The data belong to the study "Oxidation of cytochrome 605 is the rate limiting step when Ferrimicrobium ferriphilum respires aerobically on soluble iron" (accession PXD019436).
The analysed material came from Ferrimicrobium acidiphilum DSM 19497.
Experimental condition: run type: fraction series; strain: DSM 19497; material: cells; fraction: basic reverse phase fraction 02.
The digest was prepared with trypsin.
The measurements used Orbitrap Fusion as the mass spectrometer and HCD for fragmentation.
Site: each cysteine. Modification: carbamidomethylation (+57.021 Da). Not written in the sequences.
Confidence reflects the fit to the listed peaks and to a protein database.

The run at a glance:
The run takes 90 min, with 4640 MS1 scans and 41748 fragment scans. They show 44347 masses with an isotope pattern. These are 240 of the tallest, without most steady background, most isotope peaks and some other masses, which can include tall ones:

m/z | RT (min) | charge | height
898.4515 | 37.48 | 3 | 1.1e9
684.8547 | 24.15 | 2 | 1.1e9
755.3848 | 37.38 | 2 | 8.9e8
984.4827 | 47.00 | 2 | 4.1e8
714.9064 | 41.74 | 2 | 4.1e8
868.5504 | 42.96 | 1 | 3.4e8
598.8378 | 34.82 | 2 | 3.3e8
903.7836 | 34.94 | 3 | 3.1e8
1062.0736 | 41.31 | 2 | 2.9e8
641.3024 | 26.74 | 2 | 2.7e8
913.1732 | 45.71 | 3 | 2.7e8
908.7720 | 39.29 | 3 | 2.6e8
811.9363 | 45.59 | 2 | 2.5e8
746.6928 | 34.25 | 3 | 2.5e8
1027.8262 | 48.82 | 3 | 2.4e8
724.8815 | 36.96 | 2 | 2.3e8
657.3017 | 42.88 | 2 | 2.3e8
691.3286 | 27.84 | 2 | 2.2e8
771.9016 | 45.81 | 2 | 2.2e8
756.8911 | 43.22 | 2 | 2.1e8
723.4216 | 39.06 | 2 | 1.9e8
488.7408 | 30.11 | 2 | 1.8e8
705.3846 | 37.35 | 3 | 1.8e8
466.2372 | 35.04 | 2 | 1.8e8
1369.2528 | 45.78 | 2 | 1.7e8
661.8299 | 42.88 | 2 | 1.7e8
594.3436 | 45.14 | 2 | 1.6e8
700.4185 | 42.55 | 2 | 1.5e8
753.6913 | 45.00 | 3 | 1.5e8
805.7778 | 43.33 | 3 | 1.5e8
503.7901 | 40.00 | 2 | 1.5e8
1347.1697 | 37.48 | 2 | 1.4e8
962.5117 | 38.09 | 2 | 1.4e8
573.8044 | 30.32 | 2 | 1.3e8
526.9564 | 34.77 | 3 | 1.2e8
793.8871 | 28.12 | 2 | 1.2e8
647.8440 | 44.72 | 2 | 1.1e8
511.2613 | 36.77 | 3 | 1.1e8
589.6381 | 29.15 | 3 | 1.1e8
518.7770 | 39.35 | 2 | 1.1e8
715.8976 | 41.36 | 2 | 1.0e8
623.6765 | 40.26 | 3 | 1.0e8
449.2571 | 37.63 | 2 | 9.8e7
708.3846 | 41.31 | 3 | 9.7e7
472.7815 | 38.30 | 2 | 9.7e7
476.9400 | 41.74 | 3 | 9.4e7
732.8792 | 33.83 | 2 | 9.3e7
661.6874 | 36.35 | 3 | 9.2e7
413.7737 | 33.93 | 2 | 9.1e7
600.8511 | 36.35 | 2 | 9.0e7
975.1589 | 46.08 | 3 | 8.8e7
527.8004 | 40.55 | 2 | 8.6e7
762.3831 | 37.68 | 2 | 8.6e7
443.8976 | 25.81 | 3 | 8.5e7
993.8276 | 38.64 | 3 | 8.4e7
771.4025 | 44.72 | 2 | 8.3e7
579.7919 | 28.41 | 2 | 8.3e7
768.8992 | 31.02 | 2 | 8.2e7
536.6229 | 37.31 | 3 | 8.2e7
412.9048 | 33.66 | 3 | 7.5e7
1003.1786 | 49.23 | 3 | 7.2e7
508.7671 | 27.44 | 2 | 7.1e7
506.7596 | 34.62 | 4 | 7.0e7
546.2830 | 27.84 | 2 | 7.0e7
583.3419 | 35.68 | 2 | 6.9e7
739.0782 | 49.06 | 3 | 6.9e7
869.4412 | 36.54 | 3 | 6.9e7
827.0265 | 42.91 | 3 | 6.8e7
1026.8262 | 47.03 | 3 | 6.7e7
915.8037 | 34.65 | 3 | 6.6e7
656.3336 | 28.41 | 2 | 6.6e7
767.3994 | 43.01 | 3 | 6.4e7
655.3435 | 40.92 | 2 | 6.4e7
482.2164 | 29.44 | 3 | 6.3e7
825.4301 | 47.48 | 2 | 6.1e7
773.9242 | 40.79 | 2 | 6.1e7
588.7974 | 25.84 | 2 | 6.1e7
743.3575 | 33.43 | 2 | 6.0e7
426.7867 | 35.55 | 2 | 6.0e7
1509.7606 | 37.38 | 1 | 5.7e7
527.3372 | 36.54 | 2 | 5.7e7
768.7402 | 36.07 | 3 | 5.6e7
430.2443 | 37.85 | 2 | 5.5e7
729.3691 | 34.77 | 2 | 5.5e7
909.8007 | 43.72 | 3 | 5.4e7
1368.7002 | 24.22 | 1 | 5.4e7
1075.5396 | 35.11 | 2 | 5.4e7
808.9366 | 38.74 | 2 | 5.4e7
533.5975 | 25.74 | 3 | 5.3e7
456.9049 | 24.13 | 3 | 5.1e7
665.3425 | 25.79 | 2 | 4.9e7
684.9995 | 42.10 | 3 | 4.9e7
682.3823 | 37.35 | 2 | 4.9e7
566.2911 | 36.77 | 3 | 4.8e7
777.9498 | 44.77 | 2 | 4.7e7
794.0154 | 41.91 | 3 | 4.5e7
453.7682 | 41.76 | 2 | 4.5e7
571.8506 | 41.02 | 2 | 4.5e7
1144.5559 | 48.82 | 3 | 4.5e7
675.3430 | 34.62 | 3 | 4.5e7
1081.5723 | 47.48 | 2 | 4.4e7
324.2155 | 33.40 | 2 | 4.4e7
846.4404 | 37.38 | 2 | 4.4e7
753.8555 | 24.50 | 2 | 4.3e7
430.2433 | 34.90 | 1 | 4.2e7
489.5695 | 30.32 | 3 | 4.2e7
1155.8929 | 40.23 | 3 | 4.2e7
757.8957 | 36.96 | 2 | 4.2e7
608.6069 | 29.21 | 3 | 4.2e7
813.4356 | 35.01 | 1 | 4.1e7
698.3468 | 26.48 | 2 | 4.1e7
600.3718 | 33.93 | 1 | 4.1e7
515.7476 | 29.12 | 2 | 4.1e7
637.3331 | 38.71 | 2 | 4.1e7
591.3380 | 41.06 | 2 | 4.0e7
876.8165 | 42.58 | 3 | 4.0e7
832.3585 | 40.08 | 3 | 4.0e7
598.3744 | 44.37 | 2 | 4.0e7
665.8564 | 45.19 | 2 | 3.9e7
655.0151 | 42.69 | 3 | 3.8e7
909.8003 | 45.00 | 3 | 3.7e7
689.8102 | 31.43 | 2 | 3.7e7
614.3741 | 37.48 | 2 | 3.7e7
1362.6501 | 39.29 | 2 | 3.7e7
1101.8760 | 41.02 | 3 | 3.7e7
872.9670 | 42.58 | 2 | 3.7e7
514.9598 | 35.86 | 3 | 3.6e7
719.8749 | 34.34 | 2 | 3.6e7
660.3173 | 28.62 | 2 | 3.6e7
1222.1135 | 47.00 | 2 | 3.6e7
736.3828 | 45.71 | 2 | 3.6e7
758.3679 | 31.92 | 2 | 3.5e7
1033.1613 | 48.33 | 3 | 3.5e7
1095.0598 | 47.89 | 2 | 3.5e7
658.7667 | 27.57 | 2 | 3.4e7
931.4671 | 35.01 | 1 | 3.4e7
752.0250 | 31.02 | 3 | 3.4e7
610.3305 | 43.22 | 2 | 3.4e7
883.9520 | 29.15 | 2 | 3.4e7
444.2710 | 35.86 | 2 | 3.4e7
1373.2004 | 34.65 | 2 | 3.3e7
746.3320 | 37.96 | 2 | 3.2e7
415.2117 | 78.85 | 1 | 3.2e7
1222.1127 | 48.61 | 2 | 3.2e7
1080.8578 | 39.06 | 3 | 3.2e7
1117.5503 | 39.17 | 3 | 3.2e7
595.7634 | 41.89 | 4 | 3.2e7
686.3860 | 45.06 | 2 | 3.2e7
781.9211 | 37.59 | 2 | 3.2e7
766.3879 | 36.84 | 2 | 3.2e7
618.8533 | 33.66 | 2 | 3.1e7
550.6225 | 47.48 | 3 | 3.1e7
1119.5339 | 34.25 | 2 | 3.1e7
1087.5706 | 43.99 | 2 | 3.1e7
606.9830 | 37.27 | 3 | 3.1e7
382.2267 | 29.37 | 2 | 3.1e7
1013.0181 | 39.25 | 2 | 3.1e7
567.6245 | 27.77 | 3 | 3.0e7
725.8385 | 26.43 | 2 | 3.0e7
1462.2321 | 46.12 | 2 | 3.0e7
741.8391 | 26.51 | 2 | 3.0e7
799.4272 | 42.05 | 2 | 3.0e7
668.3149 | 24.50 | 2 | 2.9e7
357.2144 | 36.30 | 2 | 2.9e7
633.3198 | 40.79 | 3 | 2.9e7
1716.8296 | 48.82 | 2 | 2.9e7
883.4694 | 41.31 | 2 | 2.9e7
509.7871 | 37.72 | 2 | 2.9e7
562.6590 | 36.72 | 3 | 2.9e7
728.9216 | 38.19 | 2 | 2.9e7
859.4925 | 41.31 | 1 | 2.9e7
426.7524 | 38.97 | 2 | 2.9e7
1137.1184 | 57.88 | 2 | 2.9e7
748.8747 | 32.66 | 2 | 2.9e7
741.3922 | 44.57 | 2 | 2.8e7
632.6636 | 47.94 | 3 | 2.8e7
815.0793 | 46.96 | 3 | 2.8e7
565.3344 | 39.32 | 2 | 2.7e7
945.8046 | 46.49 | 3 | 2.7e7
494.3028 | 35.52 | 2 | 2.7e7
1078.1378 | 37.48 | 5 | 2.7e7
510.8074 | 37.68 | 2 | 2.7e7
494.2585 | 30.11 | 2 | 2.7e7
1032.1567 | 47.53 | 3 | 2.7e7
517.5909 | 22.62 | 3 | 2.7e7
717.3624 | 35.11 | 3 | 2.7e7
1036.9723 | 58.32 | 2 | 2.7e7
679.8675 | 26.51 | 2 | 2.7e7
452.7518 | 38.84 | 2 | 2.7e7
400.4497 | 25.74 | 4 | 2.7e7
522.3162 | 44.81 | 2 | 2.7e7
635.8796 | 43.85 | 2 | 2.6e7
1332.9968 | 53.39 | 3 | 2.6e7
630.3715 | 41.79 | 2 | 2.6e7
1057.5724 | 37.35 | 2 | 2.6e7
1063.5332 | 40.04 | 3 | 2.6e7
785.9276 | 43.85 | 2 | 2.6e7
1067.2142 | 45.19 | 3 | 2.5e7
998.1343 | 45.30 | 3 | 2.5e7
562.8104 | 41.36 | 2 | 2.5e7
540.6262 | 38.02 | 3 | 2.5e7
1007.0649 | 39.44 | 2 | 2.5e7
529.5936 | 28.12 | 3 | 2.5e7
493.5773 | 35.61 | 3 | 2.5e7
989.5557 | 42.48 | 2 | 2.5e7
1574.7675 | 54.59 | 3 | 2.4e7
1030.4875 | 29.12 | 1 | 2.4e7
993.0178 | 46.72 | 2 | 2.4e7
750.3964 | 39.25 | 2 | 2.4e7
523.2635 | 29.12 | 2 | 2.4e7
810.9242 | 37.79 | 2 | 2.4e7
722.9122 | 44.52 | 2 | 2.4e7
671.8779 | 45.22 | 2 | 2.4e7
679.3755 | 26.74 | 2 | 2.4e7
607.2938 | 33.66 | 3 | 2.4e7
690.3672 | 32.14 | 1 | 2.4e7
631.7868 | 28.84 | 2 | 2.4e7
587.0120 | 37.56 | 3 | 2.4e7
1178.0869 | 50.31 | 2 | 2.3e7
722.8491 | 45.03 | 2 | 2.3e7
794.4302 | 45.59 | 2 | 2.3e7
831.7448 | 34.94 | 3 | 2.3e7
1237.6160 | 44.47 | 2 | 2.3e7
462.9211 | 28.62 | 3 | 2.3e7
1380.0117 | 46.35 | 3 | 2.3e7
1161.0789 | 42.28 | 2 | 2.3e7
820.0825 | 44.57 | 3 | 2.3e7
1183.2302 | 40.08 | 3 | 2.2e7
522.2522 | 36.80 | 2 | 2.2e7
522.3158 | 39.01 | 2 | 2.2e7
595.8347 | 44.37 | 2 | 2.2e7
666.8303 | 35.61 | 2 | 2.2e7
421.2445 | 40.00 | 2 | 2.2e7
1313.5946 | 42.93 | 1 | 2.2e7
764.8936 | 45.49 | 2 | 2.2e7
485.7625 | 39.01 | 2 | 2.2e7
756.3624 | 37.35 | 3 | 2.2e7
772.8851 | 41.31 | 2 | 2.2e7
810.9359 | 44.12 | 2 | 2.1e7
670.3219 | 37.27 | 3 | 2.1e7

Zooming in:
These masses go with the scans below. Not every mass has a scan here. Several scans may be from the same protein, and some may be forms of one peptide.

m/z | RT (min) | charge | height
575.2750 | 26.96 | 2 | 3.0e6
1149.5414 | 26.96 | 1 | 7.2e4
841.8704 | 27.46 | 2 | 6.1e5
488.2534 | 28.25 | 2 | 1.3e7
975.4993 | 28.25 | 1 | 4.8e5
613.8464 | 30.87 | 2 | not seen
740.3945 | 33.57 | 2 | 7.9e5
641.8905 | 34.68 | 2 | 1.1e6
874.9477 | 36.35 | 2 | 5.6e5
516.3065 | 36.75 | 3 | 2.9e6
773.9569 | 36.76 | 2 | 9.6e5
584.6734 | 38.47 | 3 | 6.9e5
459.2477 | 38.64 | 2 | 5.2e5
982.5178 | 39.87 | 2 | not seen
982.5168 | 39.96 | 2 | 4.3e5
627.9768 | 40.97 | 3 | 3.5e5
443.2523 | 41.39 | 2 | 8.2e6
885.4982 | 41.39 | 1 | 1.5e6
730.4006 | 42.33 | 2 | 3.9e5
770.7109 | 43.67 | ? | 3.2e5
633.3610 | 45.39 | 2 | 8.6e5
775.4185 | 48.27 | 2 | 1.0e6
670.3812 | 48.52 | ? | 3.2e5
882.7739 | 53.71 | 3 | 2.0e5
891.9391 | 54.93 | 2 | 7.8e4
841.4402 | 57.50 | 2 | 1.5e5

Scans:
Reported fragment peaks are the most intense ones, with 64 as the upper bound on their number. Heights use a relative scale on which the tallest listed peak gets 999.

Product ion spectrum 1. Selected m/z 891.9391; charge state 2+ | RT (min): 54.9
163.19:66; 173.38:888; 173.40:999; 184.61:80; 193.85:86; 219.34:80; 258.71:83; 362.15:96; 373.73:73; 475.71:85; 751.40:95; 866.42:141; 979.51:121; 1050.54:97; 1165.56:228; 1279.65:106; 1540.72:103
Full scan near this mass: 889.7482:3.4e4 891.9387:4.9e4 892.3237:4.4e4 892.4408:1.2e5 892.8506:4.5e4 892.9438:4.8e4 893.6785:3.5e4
Candidate peptides:
- IEDFLDALN(+0.98)NWYIR [0.80]
- IEDFLDALNN(+0.98)WYIR [0.05]
The fragments leave the site open.
Matched peaks (first sequence): 751.40: y5; 866.42: y6; 979.51: y7; 1050.54: y8; 1165.56: y9; 1540.72: y12

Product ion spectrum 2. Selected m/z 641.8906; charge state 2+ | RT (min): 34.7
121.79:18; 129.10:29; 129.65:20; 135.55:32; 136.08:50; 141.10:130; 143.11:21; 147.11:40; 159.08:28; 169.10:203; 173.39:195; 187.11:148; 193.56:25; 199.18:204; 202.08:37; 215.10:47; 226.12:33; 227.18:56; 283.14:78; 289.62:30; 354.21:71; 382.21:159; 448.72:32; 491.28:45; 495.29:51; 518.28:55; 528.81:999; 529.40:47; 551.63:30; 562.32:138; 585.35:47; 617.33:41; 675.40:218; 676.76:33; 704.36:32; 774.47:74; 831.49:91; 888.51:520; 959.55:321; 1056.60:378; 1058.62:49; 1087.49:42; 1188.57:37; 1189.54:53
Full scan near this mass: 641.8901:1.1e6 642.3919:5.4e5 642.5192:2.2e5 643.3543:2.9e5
Candidate peptides:
- LLPAGGVIASGSIK [0.99]
Matched peaks: 129.10: y1-H2O; 141.10: internal PA-CO; 147.11: y1; 159.08: internal AS; 169.10: internal PA; 199.18: a2; 226.12: internal PAG; 227.18: b2; 283.14: internal PAGG; 382.21: internal PAGGV; 491.28: y5; 495.29: internal PAGGVI; 528.81: y12^2; 562.32: y6; 585.35: y13^2; 675.40: y7; 774.47: y8; 831.49: y9; 888.51: y10; 959.55: y11; 1056.60: y12

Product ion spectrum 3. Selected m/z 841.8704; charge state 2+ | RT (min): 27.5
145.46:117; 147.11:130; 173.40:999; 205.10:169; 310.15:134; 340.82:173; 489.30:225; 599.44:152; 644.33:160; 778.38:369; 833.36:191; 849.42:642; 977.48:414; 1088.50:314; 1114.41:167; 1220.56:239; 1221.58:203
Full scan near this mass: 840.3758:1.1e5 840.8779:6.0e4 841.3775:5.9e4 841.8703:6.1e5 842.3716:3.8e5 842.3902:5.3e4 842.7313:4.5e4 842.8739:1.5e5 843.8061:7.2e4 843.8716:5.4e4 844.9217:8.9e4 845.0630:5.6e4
Candidate peptides:
- FGEEDQQACEAASIK [0.99]
Matched peaks: 147.11: y1; 205.10: b2; 489.30: y5; 778.38: y7; 833.36: prec-NH3^2; 849.42: y8; 977.48: y9; 1088.50: y10-NH3; 1220.56: y11

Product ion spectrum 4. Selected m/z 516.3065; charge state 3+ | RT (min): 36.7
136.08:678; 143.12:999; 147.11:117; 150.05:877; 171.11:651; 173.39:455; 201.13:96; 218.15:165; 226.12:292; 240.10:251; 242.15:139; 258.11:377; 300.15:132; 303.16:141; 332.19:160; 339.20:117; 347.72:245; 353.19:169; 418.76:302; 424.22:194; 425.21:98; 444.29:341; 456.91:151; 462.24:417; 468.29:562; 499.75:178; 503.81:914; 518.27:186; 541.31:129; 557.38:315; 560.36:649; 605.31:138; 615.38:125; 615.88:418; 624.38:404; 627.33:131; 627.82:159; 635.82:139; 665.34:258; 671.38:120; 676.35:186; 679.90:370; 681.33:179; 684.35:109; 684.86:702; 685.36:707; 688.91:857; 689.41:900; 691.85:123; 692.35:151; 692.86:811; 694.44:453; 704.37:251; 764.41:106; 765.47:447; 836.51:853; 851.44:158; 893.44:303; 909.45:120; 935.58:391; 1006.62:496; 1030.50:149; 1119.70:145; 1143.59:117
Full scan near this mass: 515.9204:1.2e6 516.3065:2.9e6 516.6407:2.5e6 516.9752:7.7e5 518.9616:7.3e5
Candidate peptides:
- AVEQIAVAAHLGVIR [0.99]
Matched peaks: 143.12: a2; 171.11: b2; 240.10: internal EQ-H2O; 242.15: internal QI; 258.11: internal EQ; 300.15: b3; 339.20: y6-NH3^2; 347.72: y6^2; 418.76: y8^2; 444.29: y4; 468.29: y9^2; 503.81: y10^2; 541.31: b5; 557.38: y5; 560.36: y11^2; 615.88: y12-NH3^2; 624.38: y12^2; 679.90: y13-H2O^2; 688.91: y13^2; 689.41: y13^2+i; 694.44: y6; 765.47: y7; 836.51: y8; 935.58: y9; 1006.62: y10; 1119.70: y11

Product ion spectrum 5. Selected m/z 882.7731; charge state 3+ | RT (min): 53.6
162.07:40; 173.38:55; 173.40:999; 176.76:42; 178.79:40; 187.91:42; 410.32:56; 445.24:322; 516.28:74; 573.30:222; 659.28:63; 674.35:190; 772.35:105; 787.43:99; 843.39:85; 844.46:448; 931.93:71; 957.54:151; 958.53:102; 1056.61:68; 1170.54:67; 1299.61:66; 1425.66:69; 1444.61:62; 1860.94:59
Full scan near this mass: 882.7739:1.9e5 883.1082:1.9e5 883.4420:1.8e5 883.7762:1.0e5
Candidate peptides:
- DLDEWLAQQAESGFVIGLTGAPGSGK [0.99]
Matched peaks: 445.24: y5; 516.28: y6; 573.30: y7; 659.28: b5; 674.35: y8; 772.35: b6; 787.43: y9; 843.39: b7; 844.46: y10; 957.54: y11; 1056.61: y12; 1170.54: b10; 1299.61: b11

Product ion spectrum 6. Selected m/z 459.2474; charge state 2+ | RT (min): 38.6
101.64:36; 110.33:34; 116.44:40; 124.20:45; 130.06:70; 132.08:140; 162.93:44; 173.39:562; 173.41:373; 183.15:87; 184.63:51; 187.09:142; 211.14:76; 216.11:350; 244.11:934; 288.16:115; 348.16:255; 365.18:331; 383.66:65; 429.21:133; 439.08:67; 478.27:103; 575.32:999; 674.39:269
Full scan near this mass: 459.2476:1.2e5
Candidate peptides:
- GWVPIW(+31.99)K [0.90]
Matched peaks: 183.15: internal PI-CO; 211.14: internal PI; 216.11: a2; 244.11: b2; 288.16: y4^2; 348.16: y2-NH3; 365.18: y2; 429.21: internal PIW(+31.99); 478.27: y3; 575.32: y4; 674.39: y5

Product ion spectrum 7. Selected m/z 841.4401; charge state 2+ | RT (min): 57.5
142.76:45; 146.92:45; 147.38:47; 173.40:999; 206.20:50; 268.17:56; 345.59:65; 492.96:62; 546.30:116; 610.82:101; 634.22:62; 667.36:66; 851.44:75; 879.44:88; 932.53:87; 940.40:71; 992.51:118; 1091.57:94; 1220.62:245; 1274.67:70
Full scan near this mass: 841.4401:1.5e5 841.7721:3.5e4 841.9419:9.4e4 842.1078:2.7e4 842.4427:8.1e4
Candidate peptides:
- IGVM(+15.99)YLGELVELATAS [0.85]
Matched peaks: 879.44: b8; 992.51: b9; 1091.57: b10; 1220.62: b11

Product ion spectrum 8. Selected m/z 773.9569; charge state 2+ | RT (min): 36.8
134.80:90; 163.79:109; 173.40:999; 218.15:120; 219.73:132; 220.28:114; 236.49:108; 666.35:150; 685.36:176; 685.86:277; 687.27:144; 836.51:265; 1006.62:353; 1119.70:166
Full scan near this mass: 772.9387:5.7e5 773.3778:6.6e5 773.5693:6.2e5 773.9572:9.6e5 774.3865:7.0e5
The same neutral mass as scan 4, in a different charge state and at about the same time. Recurring here: that scan's y8, y10 and y11.
Candidate peptides:
- AVEQIAVAAHLGVIR [0.60]
Matched peaks: 836.51: y8; 1006.62: y10; 1119.70: y11

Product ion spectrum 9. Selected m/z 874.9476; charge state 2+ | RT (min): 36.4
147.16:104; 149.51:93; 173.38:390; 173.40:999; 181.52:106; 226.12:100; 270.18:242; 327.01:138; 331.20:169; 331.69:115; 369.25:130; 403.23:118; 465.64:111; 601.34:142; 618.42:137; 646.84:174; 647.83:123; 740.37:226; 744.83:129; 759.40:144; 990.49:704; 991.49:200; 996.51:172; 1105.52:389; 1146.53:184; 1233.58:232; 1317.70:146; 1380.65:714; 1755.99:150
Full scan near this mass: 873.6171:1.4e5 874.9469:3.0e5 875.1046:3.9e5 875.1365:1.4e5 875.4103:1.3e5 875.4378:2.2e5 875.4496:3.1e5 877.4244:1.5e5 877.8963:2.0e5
Candidate peptides:
- IGVVFQDPM(+15.99)TSLNPSK [0.90]
Matched peaks: 270.18: b3; 331.20: y3; 369.25: b4; 403.23: internal GVVF; 740.37: y13^2; 759.40: b7; 990.49: y9; 1105.52: y10; 1233.58: y11; 1380.65: y12

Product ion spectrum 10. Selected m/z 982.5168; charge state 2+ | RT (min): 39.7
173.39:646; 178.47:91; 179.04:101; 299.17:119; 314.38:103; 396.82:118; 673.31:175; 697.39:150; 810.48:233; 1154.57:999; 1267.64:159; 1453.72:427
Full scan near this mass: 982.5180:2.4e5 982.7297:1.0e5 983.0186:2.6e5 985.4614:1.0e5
Candidate peptides:
- IGQIVGELPSPLSPPSGCR [0.90]
Matched peaks: 299.17: b3; 673.31: y6; 697.39: b7; 810.48: b8; 1154.57: y11; 1267.64: y12; 1453.72: y14

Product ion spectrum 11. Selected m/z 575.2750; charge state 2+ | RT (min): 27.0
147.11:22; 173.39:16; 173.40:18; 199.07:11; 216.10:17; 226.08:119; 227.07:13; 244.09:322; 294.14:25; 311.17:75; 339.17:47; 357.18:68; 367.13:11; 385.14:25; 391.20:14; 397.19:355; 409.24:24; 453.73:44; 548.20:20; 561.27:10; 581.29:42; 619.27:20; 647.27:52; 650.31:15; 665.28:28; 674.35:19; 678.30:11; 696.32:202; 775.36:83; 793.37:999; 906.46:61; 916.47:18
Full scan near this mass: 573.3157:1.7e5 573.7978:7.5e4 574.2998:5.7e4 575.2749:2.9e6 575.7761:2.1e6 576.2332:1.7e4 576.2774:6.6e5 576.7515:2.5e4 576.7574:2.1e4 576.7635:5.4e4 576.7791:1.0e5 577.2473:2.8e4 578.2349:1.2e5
Candidate peptides:
- ENLPN(+0.98)GDYVK [0.99]
Matched peaks: 147.11: y1; 216.10: a2; 226.08: b2-H2O; 227.07: b2-NH3; 244.09: b2; 339.17: b3-H2O; 357.18: b3; 385.14: internal PN(+0.98)GD; 397.19: y7^2; 409.24: y3; 453.73: y8^2; 548.20: internal PN(+0.98)GDY; 581.29: y5; 647.27: internal PN(+0.98)GDYV; 696.32: y6; 775.36: y7-H2O; 793.37: y7; 906.46: y8

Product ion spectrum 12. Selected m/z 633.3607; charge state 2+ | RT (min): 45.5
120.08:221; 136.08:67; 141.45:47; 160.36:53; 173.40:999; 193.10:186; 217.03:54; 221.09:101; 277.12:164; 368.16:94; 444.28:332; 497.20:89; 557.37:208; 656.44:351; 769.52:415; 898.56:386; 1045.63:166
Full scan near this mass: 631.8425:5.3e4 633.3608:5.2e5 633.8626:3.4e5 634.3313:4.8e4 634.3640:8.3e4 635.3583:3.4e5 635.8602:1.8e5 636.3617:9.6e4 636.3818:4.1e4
Candidate peptides:
- GYFELVLPTVK [0.99]
Matched peaks: 120.08: imm F; 136.08: imm Y; 193.10: a2; 221.09: b2; 277.12: internal FE; 368.16: b3; 444.28: y4; 497.20: b4; 557.37: y5; 656.44: y6; 769.52: y7; 898.56: y8; 1045.63: y9

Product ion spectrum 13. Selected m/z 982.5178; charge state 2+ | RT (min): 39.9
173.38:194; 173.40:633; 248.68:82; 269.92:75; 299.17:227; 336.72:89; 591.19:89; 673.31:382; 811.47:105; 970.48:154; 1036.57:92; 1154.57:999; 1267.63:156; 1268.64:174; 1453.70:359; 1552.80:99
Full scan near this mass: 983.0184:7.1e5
Same precursor as scan 10 and at about the same time. Shared peaks include scan 10's b3, y6, y11, y12 and y14.
Candidate peptides:
- IGQIVGELPSPLSPPSGCR [0.90]
Matched peaks: 299.17: b3; 673.31: y6; 970.48: y9; 1154.57: y11; 1267.63: y12; 1268.64: y12+i; 1453.70: y14; 1552.80: y15

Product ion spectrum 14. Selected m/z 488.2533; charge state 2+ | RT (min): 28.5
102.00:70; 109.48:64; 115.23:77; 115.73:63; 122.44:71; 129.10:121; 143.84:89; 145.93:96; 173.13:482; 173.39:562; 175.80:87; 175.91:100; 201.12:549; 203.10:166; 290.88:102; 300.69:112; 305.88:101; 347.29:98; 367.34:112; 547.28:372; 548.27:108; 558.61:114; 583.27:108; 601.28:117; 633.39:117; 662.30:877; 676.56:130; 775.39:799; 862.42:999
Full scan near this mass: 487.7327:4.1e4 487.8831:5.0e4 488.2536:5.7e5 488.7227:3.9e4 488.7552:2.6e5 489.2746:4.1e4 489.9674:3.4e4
Candidate peptides:
- LSIDDKEGV [0.99]
Matched peaks: 173.13: a2; 201.12: b2; 547.28: y5; 662.30: y6; 775.39: y7; 862.42: y8

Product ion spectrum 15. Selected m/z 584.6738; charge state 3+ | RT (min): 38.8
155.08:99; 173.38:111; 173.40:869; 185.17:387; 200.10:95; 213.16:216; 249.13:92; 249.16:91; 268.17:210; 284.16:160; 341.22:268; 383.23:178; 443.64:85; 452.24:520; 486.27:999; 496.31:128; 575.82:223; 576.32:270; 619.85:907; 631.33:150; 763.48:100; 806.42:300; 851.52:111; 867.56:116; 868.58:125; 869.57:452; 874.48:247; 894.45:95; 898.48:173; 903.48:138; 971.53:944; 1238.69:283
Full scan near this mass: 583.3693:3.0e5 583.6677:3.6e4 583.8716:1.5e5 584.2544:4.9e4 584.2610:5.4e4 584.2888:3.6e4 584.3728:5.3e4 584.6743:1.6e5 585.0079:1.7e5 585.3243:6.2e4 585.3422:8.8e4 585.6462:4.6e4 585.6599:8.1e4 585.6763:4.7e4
Candidate peptides:
- VLTSIPGLPPDLAHPPK [0.90]
Matched peaks: 155.08: internal PG; 185.17: a2; 213.16: b2; 268.17: internal IPG; 341.22: y3; 383.23: b4-H2O; 486.27: y9^2; 496.31: b5-H2O; 619.85: y12^2; 631.33: internal PPDLAH; 874.48: y8; 971.53: y9; 1238.69: y12

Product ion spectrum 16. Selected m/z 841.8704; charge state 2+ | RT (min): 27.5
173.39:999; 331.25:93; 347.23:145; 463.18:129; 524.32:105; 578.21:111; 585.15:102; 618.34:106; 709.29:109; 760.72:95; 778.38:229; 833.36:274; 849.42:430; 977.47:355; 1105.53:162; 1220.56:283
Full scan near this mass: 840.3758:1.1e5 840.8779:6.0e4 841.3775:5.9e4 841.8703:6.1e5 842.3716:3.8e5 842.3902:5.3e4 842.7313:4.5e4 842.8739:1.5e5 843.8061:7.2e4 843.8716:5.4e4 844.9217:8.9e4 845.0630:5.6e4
Same precursor as scan 3 and at about the same time. Shared peaks include scan 3's y7, y8, y9 and y11.
Candidate peptides:
- FGEEDQQACEAASIK [0.99]
Matched peaks: 347.23: y3; 463.18: b4; 578.21: b5; 618.34: y6; 778.38: y7; 833.36: prec-NH3^2; 849.42: y8; 977.47: y9; 1105.53: y10; 1220.56: y11

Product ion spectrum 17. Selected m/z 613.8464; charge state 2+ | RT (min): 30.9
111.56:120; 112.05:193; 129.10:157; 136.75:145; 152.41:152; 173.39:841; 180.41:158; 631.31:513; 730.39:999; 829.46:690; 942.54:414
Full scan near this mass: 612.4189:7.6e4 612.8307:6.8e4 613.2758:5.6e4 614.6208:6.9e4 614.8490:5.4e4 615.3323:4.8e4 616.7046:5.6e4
Candidate peptides:
- GVGALVVSSANPR [0.90]
Matched peaks: 129.10: a2; 631.31: y6; 730.39: y7; 829.46: y8; 942.54: y9

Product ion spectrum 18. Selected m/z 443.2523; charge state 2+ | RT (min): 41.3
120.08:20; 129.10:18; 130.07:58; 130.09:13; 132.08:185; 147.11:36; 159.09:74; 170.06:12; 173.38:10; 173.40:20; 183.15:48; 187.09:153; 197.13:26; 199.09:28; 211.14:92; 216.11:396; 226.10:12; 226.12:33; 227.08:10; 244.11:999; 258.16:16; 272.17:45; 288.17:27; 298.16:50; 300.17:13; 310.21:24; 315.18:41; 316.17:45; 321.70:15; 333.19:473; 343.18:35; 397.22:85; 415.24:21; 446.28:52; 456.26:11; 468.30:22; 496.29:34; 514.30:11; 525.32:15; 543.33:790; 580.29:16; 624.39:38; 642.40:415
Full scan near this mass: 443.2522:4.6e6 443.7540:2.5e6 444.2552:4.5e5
Compared with scan 6, this peptide measures about 31.99 Da lighter. The peaks in common include that scan's b2. Moved by the same mass, divided by the ion's charge: that scan's y2 to 333.19, y3 to 446.28, y4 to 543.33, y4^2 to 272.17, y5 to 642.40.
Candidate peptides:
- GWVPIWK [0.99]
Matched peaks: 129.10: y1-H2O; 130.09: y1-NH3; 147.11: y1; 159.09: imm W; 183.15: internal PI-CO; 197.13: internal VP; 211.14: internal PI; 216.11: a2; 226.10: b2-H2O; 244.11: b2; 272.17: y4^2; 300.17: internal IW; 310.21: internal VPI; 315.18: a3; 316.17: y2-NH3; 321.70: y5^2; 333.19: y2; 343.18: b3; 397.22: internal PIW; 446.28: y3; 496.29: internal WVPI; 525.32: y4-H2O; 543.33: y4; 642.40: y5

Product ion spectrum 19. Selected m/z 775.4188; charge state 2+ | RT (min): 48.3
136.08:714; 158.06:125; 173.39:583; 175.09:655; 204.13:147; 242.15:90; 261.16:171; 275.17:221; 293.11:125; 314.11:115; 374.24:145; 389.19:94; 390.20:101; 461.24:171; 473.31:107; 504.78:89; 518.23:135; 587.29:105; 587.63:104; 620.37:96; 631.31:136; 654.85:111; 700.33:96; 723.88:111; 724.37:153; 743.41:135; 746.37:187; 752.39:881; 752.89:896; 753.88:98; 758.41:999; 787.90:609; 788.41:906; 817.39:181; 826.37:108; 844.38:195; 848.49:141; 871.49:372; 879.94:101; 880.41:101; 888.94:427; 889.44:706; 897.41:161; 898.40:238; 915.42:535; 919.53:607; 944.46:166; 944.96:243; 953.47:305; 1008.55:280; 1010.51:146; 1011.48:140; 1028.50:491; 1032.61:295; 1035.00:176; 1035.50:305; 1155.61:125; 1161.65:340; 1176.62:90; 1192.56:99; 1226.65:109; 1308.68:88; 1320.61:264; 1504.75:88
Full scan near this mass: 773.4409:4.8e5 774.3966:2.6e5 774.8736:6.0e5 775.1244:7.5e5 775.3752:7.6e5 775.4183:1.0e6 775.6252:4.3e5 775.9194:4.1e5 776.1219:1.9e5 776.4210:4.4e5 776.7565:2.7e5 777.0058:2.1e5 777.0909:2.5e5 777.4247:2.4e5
Candidate peptides:
- AGLM(+15.99)EIADIFVINK [0.99]
Matched peaks: 242.15: b3; 261.16: y2; 374.24: y3; 389.19: b4; 473.31: y4; 518.23: b5; 620.37: y5; 631.31: b6; 654.85: y11^2; 848.49: y7; 919.53: y8; 1032.61: y9; 1161.65: y10; 1308.68: y11

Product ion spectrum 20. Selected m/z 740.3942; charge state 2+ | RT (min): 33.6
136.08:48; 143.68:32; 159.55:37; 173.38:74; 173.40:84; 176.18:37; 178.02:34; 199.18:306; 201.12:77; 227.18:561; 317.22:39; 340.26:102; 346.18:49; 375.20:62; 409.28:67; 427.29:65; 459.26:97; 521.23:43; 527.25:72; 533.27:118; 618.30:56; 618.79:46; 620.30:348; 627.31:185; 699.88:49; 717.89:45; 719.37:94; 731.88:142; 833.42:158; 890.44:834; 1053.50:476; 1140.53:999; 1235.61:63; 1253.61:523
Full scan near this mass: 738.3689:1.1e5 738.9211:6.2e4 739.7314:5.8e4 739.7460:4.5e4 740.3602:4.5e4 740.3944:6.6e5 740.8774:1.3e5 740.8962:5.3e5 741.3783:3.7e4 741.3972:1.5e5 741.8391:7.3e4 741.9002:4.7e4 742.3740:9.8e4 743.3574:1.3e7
Candidate peptides:
- LLLSYGNVSGTGGNK [0.99]
Matched peaks: 136.08: imm Y; 199.18: a2; 201.12: internal LS; 227.18: b2; 340.26: b3; 375.20: y4; 409.28: b4-H2O; 427.29: b4; 527.25: y11^2; 533.27: y6; 618.30: y13-H2O^2; 618.79: y13-NH3^2; 620.30: y7; 627.31: y13^2; 719.37: y8; 731.88: prec-NH3^2; 833.42: y9; 890.44: y10; 1053.50: y11; 1140.53: y12; 1235.61: y13-H2O; 1253.61: y13

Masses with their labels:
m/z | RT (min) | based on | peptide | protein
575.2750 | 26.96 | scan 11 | ENLPN(+0.98)GDYVK | DUF7507 domain-containing protein (A0A0D8FVB6)
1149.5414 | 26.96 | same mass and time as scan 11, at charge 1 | ENLPN(+0.98)GDYVK | DUF7507 domain-containing protein (A0A0D8FVB6)
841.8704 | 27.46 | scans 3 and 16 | FGEEDQQACEAASIK | ileS
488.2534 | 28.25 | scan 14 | LSIDDKEGV | Putative GTPase (A0A0D8FX37)
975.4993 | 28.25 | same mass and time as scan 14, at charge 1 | LSIDDKEGV | Putative GTPase (A0A0D8FX37)
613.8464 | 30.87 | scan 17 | GVGALVVSSANPR | DUF7507 domain-containing protein (A0A0D8FVB6)
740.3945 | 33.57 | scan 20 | LLLSYGNVSGTGGNK | DUF4232 domain-containing protein (A0A0D8FQ44)
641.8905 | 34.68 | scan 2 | LLPAGGVIASGSIK | gsiA1
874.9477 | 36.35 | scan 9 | IGVVFQDPM(+15.99)TSLNPSK | gsiA1
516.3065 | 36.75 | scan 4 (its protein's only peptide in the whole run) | AVEQIAVAAHLGVIR | map (rests on one peptide)
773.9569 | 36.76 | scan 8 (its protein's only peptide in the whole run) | AVEQIAVAAHLGVIR (uncertain) | map, if the peptide is right (rests on one peptide)
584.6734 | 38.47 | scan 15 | VLTSIPGLPPDLAHPPK | gsiA1
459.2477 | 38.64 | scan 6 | GWVPIW(+31.99)K | DUF4232 domain-containing protein (A0A0D8FQ44)
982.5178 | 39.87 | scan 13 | IGQIVGELPSPLSPPSGCR | gsiA1
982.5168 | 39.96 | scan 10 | IGQIVGELPSPLSPPSGCR | gsiA1
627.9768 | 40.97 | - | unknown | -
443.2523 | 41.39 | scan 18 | GWVPIWK | DUF4232 domain-containing protein (A0A0D8FQ44)
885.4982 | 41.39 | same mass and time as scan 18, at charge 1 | GWVPIWK | DUF4232 domain-containing protein (A0A0D8FQ44)
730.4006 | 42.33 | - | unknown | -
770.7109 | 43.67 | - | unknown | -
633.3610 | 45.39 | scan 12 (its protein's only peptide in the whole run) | GYFELVLPTVK | NUDIX domain protein (A0A0D8FXE7) (rests on one peptide)
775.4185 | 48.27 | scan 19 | AGLM(+15.99)EIADIFVINK | Putative GTPase (A0A0D8FX37)
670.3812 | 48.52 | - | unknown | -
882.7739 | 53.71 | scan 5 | DLDEWLAQQAESGFVIGLTGAPGSGK | Putative GTPase (A0A0D8FX37)
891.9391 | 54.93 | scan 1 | IEDFLDALN(+0.98)NWYIR (site uncertain) | ileS
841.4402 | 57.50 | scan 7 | IGVM(+15.99)YLGELVELATAS | gsiA1

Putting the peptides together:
- Scans 1, 3 and 16: 2 peptides of Isoleucine--tRNA ligase (ileS, A0A0D8FWJ5). These scans cover residues 351-365 and 738-751 of its 1070 residues.
- Scans 2, 7, 9, 10, 13 and 15: 5 peptides of Glutathione import ATP-binding protein GsiA (gsiA1, A0A0D8FYT6). These scans cover residues 57-70, 92-107, 268-284, 565-580 and 612-630 of its 682 residues.
- Scans 5, 14 and 19: 3 peptides of Putative GTPase (FEAC_06530, A0A0D8FX37). These scans cover residues 37-62, 183-196 and 312-320 of its 320 residues.
- Scans 6, 18 and 20: 2 peptides of DUF4232 domain-containing protein (FEAC_30090, A0A0D8FQ44). These scans cover residues 170-184 and 201-207 of its 233 residues.
- Scans 11 and 17: 2 peptides of DUF7507 domain-containing protein (FEAC_09300, A0A0D8FVB6). These scans cover residues 83-92 and 255-267 of its 571 residues.